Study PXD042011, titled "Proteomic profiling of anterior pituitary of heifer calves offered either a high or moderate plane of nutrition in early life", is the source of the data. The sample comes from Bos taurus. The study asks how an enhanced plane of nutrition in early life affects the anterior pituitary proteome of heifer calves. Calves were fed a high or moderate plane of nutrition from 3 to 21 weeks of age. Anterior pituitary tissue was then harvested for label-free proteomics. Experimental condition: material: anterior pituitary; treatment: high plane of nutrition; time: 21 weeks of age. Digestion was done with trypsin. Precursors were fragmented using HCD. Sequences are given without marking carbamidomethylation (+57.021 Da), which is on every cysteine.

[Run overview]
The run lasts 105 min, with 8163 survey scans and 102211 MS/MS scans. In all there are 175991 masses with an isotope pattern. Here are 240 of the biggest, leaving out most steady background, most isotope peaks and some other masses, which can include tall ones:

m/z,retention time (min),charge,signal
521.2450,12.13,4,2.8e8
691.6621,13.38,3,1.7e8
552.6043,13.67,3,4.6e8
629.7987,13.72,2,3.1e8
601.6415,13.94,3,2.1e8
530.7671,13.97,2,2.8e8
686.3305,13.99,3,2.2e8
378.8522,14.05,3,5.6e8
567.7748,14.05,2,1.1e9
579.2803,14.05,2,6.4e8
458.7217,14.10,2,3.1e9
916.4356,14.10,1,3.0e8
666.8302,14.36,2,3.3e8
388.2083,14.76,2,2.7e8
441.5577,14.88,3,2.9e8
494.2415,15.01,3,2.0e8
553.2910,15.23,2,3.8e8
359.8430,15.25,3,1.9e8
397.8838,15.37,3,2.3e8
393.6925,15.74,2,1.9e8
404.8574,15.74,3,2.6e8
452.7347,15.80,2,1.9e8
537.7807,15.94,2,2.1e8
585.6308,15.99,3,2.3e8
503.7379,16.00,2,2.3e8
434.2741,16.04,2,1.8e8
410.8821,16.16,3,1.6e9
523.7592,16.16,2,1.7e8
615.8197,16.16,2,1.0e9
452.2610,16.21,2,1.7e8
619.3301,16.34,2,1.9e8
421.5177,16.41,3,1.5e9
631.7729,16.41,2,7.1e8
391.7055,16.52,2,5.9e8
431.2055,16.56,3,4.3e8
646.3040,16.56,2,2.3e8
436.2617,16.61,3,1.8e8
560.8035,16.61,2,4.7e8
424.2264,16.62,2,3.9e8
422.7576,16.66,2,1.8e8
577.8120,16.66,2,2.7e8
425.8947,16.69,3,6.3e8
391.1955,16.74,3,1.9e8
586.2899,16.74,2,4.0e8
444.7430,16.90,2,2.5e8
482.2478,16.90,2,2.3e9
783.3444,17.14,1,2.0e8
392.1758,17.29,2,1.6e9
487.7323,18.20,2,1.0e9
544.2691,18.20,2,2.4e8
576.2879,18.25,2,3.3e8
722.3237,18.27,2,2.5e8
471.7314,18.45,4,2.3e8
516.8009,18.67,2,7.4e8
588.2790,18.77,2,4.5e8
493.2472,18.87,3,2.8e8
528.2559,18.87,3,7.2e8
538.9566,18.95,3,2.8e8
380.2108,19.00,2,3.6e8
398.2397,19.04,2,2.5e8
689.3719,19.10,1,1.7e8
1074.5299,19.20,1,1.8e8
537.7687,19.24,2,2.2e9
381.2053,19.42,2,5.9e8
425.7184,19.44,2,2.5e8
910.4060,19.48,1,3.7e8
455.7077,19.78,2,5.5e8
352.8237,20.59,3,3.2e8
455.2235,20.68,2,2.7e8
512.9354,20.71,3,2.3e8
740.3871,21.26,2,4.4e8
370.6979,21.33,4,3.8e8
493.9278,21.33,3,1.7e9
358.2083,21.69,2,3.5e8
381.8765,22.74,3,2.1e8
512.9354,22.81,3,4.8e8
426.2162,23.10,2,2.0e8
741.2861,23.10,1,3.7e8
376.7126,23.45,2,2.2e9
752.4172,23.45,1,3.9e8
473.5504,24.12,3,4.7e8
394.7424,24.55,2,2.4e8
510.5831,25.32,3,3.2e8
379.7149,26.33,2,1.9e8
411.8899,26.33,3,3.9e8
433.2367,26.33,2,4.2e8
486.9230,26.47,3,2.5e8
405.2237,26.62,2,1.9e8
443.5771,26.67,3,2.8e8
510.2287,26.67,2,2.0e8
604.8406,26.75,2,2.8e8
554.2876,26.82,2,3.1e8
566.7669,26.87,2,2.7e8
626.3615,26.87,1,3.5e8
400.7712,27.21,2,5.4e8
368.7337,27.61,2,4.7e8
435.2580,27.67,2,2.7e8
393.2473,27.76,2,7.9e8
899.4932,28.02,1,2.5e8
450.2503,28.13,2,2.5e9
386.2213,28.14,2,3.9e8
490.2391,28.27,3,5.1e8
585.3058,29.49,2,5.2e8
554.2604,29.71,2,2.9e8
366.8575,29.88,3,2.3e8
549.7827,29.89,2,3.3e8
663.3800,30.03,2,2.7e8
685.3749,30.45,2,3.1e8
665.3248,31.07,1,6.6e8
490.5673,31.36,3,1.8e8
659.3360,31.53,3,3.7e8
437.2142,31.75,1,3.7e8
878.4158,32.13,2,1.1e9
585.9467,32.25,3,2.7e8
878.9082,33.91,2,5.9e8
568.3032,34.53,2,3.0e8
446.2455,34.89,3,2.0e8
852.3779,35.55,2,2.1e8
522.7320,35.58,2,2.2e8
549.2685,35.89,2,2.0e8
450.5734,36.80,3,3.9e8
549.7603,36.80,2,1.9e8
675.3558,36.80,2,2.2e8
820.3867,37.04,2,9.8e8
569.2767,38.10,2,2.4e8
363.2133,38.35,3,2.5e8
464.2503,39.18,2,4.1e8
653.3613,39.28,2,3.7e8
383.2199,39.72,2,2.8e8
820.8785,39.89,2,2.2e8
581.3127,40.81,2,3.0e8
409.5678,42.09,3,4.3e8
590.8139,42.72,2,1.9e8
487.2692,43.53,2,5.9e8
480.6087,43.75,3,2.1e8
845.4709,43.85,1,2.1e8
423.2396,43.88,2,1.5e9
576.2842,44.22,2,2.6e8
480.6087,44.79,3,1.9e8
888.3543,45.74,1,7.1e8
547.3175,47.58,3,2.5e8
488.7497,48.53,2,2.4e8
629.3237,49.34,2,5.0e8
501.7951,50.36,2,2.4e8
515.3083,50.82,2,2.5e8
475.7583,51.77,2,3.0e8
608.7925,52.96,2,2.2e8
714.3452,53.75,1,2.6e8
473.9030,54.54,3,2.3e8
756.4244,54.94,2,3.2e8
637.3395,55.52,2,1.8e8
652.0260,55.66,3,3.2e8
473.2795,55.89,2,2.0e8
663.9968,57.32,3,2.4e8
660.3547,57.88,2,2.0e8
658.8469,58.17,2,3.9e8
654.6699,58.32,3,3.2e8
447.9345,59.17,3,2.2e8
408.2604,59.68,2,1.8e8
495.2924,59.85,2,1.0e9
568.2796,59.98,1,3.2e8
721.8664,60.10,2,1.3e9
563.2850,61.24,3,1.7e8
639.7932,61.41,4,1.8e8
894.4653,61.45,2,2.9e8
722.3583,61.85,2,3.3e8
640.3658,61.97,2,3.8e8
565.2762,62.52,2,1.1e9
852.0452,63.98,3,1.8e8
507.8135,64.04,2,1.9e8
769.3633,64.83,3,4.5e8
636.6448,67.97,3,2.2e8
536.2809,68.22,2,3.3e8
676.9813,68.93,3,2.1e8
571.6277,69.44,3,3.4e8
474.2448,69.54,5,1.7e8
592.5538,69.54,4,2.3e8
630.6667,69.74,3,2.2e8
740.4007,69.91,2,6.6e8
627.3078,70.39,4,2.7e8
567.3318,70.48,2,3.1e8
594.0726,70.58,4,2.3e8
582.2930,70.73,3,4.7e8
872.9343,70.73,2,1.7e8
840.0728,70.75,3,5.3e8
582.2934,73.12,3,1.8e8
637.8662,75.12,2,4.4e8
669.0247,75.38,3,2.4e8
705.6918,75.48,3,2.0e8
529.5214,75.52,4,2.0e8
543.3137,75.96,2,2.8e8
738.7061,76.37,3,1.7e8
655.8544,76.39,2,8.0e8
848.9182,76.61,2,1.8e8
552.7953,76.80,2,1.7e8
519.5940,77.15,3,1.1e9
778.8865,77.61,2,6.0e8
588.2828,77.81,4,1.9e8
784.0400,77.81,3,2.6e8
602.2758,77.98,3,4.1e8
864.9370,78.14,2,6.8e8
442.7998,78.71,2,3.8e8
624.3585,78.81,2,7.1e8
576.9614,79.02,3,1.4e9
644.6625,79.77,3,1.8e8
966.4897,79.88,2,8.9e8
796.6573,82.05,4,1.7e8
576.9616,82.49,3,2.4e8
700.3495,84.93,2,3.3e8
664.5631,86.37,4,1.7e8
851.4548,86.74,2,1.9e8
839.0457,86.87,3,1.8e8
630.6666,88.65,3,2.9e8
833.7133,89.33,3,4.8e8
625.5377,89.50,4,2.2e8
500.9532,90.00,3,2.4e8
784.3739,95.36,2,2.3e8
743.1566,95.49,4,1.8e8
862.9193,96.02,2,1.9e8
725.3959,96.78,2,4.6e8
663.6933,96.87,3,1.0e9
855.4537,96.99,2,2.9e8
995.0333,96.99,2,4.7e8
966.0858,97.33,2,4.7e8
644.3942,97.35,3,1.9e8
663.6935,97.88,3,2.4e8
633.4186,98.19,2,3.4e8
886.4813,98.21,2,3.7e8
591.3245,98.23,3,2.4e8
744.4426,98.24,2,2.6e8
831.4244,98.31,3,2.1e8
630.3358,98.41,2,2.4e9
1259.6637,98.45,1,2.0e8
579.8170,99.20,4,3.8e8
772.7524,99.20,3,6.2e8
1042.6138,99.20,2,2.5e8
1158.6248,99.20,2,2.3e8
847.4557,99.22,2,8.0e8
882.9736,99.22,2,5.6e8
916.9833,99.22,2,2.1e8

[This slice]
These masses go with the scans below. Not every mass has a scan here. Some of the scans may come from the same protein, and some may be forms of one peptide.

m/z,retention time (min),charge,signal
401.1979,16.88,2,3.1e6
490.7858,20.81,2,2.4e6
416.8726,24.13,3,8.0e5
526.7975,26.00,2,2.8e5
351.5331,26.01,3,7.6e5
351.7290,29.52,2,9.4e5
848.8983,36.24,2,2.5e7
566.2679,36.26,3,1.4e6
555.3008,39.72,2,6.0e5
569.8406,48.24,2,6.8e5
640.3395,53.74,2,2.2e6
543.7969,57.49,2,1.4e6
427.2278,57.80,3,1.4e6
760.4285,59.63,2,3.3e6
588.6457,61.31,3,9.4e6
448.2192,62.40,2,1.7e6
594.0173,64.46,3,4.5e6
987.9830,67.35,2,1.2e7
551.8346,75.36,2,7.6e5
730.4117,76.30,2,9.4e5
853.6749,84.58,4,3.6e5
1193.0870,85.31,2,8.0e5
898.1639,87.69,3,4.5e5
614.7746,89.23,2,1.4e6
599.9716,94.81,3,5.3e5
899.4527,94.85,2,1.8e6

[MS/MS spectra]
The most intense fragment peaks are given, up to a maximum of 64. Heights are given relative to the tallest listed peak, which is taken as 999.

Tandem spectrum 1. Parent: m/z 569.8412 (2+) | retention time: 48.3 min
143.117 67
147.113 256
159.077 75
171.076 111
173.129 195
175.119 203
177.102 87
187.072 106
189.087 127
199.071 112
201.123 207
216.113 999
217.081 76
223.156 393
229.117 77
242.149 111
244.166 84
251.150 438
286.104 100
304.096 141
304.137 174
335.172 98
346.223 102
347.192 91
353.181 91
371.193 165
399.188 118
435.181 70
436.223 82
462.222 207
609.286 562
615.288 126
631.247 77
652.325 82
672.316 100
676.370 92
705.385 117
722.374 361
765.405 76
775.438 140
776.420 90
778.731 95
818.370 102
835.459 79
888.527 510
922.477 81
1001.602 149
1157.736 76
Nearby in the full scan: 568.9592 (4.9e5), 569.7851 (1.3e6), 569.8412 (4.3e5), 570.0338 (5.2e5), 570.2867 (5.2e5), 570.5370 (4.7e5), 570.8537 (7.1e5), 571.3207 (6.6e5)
Call: HLIVQYLPR (0.99)
Protein: Small G protein signaling modulator 3 (SGSM3, Q2KI13)
Annotated peaks: 888.527 y7, 251.150 b2, 223.156 a2, 175.119 y1, 1001.602 y8, 775.438 y6, 346.223 b3-H2O, 676.370 y5

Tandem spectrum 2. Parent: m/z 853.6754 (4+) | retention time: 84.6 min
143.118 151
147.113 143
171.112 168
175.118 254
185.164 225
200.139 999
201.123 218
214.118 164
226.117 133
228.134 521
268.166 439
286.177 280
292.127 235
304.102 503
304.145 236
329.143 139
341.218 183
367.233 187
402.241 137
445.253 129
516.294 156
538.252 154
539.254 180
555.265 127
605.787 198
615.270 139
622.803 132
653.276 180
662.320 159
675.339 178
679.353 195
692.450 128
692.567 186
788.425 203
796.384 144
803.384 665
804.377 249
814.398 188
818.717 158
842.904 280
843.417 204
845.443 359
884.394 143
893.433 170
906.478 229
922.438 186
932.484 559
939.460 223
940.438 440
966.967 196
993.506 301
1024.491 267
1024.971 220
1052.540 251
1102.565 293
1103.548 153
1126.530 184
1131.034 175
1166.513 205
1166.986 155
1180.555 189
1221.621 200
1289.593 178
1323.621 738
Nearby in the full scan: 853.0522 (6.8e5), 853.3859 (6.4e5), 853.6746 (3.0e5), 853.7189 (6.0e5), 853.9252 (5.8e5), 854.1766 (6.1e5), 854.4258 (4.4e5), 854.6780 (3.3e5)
Call: YQGYVGASLIVGGVDFTGPQLYSVHPHGSYSR (0.90)
Protein: Proteasome subunit beta type-10 (PSMB10, Q3T0T1)
Annotated peaks: 803.384 y7, 228.134 internal VGA, 940.438 y8, 842.904 y15 2+, 1024.491 y18 2+, 175.118 y1, 1052.540 b10, 292.127 b2, 939.460 b9, 966.967 y17 2+, 1180.555 y22 2+, 814.398 y14 2+, 922.438 b9-NH3, 1126.530 y10, 1289.593 y11, 1131.034 y21 2+, 893.433 y16 2+, 214.118 internal VGG, 329.143 internal GGVD, 555.265 y10-NH3 2+
Probably mixed in: DLQEEVSNLYNNIR, charge 2, m/z 853.92; its peaks: 679.353 y5, 906.478 y7, 993.506 y8, 1221.621 y10

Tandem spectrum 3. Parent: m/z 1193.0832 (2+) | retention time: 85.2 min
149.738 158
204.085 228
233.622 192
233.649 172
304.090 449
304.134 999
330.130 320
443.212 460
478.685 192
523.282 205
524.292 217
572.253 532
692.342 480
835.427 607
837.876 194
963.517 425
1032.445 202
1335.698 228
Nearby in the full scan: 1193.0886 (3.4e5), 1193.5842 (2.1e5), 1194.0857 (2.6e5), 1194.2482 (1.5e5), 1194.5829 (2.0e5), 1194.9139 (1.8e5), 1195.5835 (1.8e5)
Call: [Acetyl]-ASELEYESVLCVKPDVSVYR (0.90)
Protein: Adaptin ear-binding coat-associated protein 1 (NECAP1, Q3T093)
Annotated peaks: 835.427 y7, 572.253 b5, 443.212 b4, 963.517 y8, 330.130 b3, 1335.698 y11, 524.292 y4, 1032.445 b9-H2O

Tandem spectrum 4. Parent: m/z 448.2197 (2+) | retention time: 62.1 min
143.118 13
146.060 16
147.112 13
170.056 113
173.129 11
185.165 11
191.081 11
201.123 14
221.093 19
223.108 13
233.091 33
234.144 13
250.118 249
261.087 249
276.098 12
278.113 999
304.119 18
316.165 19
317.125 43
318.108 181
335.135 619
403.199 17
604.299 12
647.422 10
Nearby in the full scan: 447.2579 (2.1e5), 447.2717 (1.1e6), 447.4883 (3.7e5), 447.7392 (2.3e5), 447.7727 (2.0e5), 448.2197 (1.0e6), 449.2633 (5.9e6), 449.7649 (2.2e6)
Call: no confident match

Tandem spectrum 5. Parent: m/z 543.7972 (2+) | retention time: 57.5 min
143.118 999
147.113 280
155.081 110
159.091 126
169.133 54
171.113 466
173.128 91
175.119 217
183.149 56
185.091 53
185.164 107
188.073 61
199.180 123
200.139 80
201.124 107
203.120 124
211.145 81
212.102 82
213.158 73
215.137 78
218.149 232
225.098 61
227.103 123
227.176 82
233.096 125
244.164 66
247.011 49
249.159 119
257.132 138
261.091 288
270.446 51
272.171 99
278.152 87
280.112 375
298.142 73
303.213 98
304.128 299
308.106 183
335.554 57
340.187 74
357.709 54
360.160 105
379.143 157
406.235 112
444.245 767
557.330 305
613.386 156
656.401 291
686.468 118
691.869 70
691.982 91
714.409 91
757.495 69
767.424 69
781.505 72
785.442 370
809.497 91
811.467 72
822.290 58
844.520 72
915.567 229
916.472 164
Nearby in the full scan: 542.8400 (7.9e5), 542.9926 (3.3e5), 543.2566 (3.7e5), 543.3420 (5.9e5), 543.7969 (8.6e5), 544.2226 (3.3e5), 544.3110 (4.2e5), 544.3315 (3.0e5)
Call: GLMEVLPEAK (0.99)
Protein: ADP-ribosylhydrolase ARH1 (ADPRH, Q32KR8)
Annotated peaks: 143.118 a2, 444.245 y4, 171.113 b2, 785.442 y7, 557.330 y5, 656.401 y6, 261.091 internal ME, 147.113 y1, 218.149 y2, 233.096 internal ME-CO, 227.103 internal PE, 185.164 internal VL-CO, 201.124 y2-NH3, 360.160 internal MEV, 211.145 internal LP, 200.139 y2-H2O, 340.187 internal LPE, 213.158 internal VL, 298.142 internal PEA, 767.424 y7-H2O, 183.149 internal LP-CO

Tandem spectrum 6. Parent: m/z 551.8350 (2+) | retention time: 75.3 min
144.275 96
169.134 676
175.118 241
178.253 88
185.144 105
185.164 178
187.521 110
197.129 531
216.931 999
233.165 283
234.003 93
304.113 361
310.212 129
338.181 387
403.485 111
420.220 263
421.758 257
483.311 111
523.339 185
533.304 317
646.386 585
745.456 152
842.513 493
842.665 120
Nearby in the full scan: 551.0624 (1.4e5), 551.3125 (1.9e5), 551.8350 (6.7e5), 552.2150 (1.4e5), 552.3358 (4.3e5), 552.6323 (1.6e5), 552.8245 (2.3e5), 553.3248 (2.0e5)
Call: LFPVLLSASR (0.99)
Protein: Importin 4 (IPO4, A0A3Q1N3C7)
Annotated peaks: 646.386 y6, 842.513 y8, 533.304 y5, 233.165 a2, 420.220 y4, 421.758 y8 2+, 175.118 y1, 745.456 y7, 310.212 internal PVL

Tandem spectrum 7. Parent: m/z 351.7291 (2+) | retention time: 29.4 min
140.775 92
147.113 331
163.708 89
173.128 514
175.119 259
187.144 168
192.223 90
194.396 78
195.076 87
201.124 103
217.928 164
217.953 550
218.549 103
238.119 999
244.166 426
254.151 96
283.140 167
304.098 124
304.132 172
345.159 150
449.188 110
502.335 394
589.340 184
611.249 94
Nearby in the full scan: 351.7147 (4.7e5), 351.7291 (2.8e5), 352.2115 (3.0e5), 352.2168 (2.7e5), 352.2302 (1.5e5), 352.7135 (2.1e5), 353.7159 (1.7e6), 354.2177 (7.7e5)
Call: LSGLKGK (0.60)
Protein: Leucine--tRNA ligase, cytoplasmic (LARS1, A0A3S5ZPT9), if the peptide is right
Annotated peaks: 173.128 a2, 502.335 y5, 147.113 y1, 201.124 b2

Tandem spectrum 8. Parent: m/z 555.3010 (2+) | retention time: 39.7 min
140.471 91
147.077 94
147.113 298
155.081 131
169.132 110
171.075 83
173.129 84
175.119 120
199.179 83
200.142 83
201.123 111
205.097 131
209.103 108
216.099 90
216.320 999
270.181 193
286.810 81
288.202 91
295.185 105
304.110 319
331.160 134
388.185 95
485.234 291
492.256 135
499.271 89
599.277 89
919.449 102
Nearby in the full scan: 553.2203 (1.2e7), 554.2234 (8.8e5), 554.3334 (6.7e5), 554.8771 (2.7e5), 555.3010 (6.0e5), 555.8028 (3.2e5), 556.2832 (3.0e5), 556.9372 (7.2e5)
Call: GVLLQNPGPSQ (0.99)
Protein: Large ribosomal subunit protein mL52 (MRPL52, P0C2B7)
Annotated peaks: 485.234 y5, 270.181 b3, 331.160 y3, 388.185 y4, 147.077 y1, 216.099 y2-H2O, 599.277 y6

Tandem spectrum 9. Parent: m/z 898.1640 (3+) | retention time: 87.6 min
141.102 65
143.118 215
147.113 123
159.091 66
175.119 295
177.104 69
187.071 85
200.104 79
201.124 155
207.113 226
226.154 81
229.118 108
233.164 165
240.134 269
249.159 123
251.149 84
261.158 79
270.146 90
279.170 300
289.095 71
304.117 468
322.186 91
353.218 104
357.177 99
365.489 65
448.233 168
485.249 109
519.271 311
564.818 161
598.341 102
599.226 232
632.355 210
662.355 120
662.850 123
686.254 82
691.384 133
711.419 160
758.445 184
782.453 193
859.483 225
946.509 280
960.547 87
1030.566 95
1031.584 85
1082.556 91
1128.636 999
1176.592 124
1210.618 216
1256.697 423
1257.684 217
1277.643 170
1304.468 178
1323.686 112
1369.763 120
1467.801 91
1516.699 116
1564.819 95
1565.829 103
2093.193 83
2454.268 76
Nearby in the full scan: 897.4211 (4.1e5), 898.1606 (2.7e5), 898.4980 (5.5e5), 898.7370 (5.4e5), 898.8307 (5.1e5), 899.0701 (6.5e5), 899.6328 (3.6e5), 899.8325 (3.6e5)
Call: HLAYLLADQGQLLGAPATTGLSQVVR (0.99)
Protein: Small G protein signaling modulator 3 (SGSM3, Q2KI13)
Annotated peaks: 1128.636 y11, 1256.697 y13, 175.119 y1, 240.134 internal APA, 859.483 y8, 1210.618 b11, 782.453 b7, 758.445 y7, 564.818 y11 2+, 711.419 b6, 201.124 internal LS, 662.355 b12 2+, 1369.763 y14, 1323.686 b12, 485.249 b4, 1565.829 b15 isotope, 598.341 b5, 1564.819 b15, 1082.556 b10, 322.186 b3, 270.146 internal PAT, 960.547 y9, 1031.584 y10, 187.071 internal AD, 251.149 b2

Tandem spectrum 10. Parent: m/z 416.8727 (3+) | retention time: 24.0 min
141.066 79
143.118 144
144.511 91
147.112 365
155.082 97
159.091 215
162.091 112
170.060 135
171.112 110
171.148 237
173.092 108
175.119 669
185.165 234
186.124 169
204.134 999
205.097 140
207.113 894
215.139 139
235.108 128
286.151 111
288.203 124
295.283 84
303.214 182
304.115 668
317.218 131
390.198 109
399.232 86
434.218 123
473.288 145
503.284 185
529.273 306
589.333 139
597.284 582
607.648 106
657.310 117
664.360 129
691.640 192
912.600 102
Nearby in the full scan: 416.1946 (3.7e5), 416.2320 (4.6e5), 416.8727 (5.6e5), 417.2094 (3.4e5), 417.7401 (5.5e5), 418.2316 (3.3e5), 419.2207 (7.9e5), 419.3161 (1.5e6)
Call: unknown

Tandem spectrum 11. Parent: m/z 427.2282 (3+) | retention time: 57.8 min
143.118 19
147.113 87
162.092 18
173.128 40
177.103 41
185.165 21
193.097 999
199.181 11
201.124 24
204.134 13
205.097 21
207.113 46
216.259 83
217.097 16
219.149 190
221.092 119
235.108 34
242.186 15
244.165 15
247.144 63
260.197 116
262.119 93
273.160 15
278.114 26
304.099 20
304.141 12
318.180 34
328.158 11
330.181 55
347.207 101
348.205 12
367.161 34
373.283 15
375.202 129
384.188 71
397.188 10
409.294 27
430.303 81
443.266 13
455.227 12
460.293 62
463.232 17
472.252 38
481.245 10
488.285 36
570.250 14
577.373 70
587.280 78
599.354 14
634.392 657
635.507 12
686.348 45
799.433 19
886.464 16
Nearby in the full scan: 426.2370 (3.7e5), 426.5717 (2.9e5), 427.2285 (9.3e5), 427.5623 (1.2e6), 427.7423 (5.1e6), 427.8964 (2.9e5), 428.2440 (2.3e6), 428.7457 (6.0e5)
Call: VFASEMNAGIIK (0.99)
Protein: Leucine--tRNA ligase, cytoplasmic (LARS1, A0A3S5ZPT9)
Annotated peaks: 219.149 a2, 260.197 y2, 147.113 y1, 430.303 y4, 247.144 b2, 318.180 b3, 242.186 y2-H2O, 373.283 y3

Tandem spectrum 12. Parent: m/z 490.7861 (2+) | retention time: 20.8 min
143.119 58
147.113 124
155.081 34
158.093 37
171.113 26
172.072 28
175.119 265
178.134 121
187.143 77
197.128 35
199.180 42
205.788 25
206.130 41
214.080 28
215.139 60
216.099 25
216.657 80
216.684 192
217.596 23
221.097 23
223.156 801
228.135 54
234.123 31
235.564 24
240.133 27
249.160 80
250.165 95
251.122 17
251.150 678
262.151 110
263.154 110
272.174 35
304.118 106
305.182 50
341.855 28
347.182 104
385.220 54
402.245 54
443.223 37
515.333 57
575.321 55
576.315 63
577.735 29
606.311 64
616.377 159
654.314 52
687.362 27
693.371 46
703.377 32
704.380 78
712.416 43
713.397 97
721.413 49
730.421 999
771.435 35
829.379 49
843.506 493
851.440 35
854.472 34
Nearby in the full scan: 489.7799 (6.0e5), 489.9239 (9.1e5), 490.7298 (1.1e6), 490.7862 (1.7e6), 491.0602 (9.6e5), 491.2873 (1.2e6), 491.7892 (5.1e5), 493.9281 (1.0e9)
Call: HLNTINIR (0.99)
Protein: WASH complex subunit 4 (WASHC4, A0A3Q1MJ20)
Annotated peaks: 730.421 y6, 223.156 a2, 251.150 b2, 843.506 y7, 175.119 y1, 616.377 y5, 713.397 y6-NH3, 187.143 internal TI-CO, 215.139 internal TI, 515.333 y4, 228.135 internal LN, 385.220 y3-NH3, 402.245 y3, 693.371 b6, 712.416 y6-H2O, 443.223 internal NTIN, 158.093 y1-NH3, 197.128 internal TI-H2O, 216.099 internal NT

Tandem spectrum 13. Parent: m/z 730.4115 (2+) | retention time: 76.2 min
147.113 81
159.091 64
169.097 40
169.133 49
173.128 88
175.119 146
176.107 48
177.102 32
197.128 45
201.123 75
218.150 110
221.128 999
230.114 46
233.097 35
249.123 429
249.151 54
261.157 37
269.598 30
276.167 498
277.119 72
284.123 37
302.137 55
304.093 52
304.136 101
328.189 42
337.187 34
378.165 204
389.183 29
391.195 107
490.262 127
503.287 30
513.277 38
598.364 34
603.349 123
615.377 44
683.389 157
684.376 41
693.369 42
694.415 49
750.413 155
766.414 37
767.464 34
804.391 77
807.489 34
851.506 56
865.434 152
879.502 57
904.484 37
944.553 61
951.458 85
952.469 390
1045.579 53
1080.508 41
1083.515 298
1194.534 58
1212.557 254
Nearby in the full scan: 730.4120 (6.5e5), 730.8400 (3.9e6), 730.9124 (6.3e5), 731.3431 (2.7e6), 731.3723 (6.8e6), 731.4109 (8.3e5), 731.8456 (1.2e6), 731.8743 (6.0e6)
Call: VSDLTHLYSLLAK (0.90)
Protein: ADP-ribosylhydrolase ARH1 (ADPRH, Q32KR8)
Annotated peaks: 218.150 y2, 147.113 y1, 201.123 y2-NH3, 944.553 y8, 302.137 b3, 694.415 y6, 169.097 b2-H2O, 766.414 b7, 284.123 b3-H2O, 807.489 y7
Probably mixed in: TFEMSDFIVDTR, charge 2, m/z 730.84; its peaks: 175.119 y1, 249.123 b2, 276.167 y2, 378.165 b3, 391.195 y3, 490.262 y4, 603.349 y5, 750.413 y6, 952.469 y8, 1083.515 y9, 1212.557 y10

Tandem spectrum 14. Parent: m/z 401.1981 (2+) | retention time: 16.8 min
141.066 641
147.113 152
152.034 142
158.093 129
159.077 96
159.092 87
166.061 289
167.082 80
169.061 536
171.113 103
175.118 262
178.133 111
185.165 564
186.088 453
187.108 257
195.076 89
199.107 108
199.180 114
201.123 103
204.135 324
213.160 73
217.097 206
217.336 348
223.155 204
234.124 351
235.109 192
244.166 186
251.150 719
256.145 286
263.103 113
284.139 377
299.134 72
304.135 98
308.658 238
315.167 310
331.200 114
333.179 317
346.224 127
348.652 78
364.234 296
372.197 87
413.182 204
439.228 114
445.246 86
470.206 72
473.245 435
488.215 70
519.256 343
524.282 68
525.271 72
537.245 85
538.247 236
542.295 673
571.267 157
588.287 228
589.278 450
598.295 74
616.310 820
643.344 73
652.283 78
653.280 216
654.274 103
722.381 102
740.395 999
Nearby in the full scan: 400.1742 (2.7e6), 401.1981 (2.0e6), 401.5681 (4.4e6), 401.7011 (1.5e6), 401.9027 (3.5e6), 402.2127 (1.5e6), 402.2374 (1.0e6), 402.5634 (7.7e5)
Call: ANPWEGK (0.99)
Protein: Aldo-keto reductase family 7 member A2 (AKR7A2, A0AAA9S338)
Annotated peaks: 616.310 y5, 169.061 b2-NH3, 186.088 b2, 519.256 y4, 204.135 y2, 333.179 y3, 315.167 y3-H2O, 187.108 y2-NH3, 308.658 y5 2+, 413.182 internal PWE, 147.113 y1, 158.093 a2, 159.092 imm(W), 598.295 y5-H2O, 470.206 internal PWEG
Probably mixed in: VILHPTPNSPK, charge 3, m/z 401.57; its peaks: 213.160 b2, 244.166 y2, 331.200 y3, 542.295 y5, 643.344 y6, 740.395 y7

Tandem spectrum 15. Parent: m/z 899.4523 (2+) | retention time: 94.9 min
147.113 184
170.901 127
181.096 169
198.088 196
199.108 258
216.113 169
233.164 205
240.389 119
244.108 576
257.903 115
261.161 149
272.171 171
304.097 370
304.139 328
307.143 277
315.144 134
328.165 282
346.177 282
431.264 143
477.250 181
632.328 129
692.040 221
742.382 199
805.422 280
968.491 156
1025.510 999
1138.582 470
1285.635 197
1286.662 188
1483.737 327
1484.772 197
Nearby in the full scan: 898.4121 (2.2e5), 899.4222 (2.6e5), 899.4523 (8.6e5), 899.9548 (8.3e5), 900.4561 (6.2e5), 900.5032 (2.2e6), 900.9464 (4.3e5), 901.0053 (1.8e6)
Call: GWAPTFIGYSLQGLCK (0.99)
Protein: Solute carrier family 25 member 3 (SLC25A3, P12234)
Annotated peaks: 1025.510 y9, 244.108 b2, 1138.582 y10, 1483.737 y13, 328.165 internal PTF-H2O, 346.177 internal PTF, 805.422 y7, 307.143 y2, 199.108 internal PT, 233.164 internal FI-CO, 742.382 y13 2+, 147.113 y1, 477.250 y4, 216.113 a2, 181.096 internal PT-H2O, 968.491 y8, 261.161 internal FI, 315.144 b3

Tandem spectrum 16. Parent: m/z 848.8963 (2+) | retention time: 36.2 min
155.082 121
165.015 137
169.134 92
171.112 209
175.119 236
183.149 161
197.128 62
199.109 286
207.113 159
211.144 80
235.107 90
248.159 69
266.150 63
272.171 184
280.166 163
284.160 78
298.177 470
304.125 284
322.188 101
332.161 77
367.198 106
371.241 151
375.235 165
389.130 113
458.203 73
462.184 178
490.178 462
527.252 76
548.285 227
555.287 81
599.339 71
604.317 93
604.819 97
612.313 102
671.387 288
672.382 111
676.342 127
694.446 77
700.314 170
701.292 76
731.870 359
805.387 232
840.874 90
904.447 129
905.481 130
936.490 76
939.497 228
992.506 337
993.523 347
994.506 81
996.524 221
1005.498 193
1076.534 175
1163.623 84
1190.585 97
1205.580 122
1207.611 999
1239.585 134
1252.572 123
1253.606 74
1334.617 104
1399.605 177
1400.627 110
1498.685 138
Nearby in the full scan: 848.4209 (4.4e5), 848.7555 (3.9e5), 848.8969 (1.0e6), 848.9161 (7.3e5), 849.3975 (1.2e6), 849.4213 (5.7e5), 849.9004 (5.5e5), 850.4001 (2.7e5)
Call: YAQEEATVEQPEFR (0.99)
Protein: Small G protein signaling modulator 3 (SGSM3, Q2KI13)
Annotated peaks: 175.119 y1, 805.387 y6, 548.285 y4, 1005.498 y8, 1076.534 y9, 207.113 a2, 904.447 y7, 676.342 y5, 1205.580 y10, 1334.617 y11, 322.188 y2, 235.107 b2

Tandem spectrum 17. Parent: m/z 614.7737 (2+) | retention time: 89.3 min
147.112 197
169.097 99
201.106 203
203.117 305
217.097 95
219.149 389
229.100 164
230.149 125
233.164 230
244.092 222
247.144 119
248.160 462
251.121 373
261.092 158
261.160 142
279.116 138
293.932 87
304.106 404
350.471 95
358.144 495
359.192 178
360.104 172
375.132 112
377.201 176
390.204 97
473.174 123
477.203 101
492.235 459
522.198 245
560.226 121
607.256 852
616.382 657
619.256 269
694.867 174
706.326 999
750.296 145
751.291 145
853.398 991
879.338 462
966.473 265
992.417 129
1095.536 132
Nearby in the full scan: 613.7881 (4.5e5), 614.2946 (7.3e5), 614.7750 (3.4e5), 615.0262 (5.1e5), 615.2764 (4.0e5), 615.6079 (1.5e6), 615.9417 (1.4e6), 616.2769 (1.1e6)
Call: M[Oxidation]EVFVDDETK (0.99)
Protein: a variant or close relative of Spliceosome RNA helicase DDX39B (DDX39B, Q3T147)
Annotated peaks: 706.326 y6, 853.398 y7, 607.256 y5, 358.144 b3-H2O, 248.160 y2, 492.235 y4, 219.149 internal VF-CO, 147.112 y1, 359.192 y3-H2O, 377.201 y3, 360.104 internal DDE, 230.149 y2-H2O, 247.144 internal VF

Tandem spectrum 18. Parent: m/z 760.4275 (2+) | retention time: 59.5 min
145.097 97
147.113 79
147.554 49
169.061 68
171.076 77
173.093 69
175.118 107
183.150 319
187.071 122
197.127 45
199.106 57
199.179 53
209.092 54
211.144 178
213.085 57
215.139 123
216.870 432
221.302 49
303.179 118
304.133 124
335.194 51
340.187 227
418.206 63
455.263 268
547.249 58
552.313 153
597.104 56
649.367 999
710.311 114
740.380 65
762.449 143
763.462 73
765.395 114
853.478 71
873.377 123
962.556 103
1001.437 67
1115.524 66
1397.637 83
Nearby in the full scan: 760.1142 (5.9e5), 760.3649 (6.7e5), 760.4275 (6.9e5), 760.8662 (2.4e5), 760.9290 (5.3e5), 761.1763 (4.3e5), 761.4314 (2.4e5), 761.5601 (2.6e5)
Call: TAGTGGLSLLPPPPGGK (0.90)
Protein: Adaptin ear-binding coat-associated protein 1 (NECAP1, Q3T093)
Annotated peaks: 649.367 y7, 455.263 y5, 552.313 y6, 762.449 y8, 962.556 y10, 145.097 a2, 147.113 y1, 853.478 b10-H2O, 173.093 b2

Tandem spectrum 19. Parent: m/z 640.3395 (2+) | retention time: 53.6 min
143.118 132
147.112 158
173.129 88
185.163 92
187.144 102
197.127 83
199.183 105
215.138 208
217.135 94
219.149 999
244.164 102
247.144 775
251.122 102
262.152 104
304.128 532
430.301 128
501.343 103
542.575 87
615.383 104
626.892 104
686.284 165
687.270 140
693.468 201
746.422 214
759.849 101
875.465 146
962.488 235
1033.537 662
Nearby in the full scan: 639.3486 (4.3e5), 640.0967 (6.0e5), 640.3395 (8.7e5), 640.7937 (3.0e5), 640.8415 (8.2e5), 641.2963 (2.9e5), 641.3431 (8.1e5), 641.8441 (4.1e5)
The same neutral mass as scan 11, in a different charge state, but 4 min earlier. The peaks in common include that scan's b2, y1 and y4.
Call: VFASEMNAGIIK (0.99)
Protein: Leucine--tRNA ligase, cytoplasmic (LARS1, A0A3S5ZPT9)
Annotated peaks: 219.149 a2, 247.144 b2, 1033.537 y10, 962.488 y9, 746.422 y7, 147.112 y1, 875.465 y8, 430.301 y4, 615.383 y6, 501.343 y5

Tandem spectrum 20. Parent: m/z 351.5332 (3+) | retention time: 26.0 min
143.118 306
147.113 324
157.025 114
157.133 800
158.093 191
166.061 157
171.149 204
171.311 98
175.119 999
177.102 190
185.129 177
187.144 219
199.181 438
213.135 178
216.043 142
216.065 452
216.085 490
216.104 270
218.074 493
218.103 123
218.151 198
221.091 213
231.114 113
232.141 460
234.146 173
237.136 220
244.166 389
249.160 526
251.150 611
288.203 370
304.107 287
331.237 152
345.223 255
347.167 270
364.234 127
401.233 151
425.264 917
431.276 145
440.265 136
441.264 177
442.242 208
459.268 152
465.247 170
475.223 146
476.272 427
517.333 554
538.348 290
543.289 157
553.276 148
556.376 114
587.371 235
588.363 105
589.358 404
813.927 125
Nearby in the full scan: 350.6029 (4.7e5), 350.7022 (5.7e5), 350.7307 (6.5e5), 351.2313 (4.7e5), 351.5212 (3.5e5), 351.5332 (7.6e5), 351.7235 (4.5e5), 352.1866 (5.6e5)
Call: IHLTENGLR (0.99)
Protein: Leucine--tRNA ligase, cytoplasmic (LARS1, A0A3S5ZPT9)
Annotated peaks: 175.119 y1, 251.150 b2, 288.203 y2, 345.223 y3, 442.242 y4-NH3, 158.093 y1-NH3, 459.268 y4, 364.234 b3

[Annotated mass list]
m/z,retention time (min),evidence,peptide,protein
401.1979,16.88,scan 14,ANPWEGK,AKR7A2
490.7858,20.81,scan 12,HLNTINIR,WASHC4
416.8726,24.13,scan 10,not assigned,-
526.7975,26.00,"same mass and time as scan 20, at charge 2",IHLTENGLR,LARS1
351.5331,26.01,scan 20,IHLTENGLR,LARS1
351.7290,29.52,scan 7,LSGLKGK (uncertain),"LARS1, if the peptide is right"
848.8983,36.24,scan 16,YAQEEATVEQPEFR,SGSM3
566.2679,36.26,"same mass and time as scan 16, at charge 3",YAQEEATVEQPEFR,SGSM3
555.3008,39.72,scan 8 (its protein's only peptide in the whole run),GVLLQNPGPSQ,MRPL52 (rests on one peptide)
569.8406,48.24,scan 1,HLIVQYLPR,SGSM3
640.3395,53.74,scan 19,VFASEMNAGIIK,LARS1
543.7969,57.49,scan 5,GLMEVLPEAK,ADPRH
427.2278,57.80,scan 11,VFASEMNAGIIK,LARS1
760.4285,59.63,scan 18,TAGTGGLSLLPPPPGGK,NECAP1
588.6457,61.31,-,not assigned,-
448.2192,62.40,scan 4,not assigned,-
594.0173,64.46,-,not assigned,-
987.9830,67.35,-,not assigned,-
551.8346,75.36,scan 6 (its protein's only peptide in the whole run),LFPVLLSASR,IPO4 (rests on one peptide)
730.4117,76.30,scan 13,VSDLTHLYSLLAK,ADPRH
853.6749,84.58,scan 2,YQGYVGASLIVGGVDFTGPQLYSVHPHGSYSR,PSMB10
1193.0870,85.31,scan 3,[Acetyl]-ASELEYESVLCVKPDVSVYR,NECAP1
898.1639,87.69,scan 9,HLAYLLADQGQLLGAPATTGLSQVVR,SGSM3
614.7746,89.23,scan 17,M[Oxidation]EVFVDDETK,a variant or close relative of DDX39B
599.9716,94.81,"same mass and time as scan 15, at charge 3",GWAPTFIGYSLQGLCK,SLC25A3
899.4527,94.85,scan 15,GWAPTFIGYSLQGLCK,SLC25A3

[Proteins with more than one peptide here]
- Scans 1, 9 and 16: 3 peptides of Small G protein signaling modulator 3 (SGSM3, Q2KI13). These scans cover residues 29-42, 250-258 and 370-395 of its 747 residues.
- Scans 3 and 18: 2 peptides of Adaptin ear-binding coat-associated protein 1 (NECAP1, Q3T093). These scans cover residues 2-21 and 178-194 of its 275 residues.
- Scans 5 and 13: 2 peptides of ADP-ribosylhydrolase ARH1 (ADPRH, Q32KR8). These scans cover residues 78-90 and 199-208 of its 353 residues.
- Scans 11, 19 and 20: 2 peptides of Leucine--tRNA ligase, cytoplasmic (LARS1, A0A3S5ZPT9). These scans cover residues 796-807 and 1156-1164 of its 1176 residues. Scan 7 may belong here too.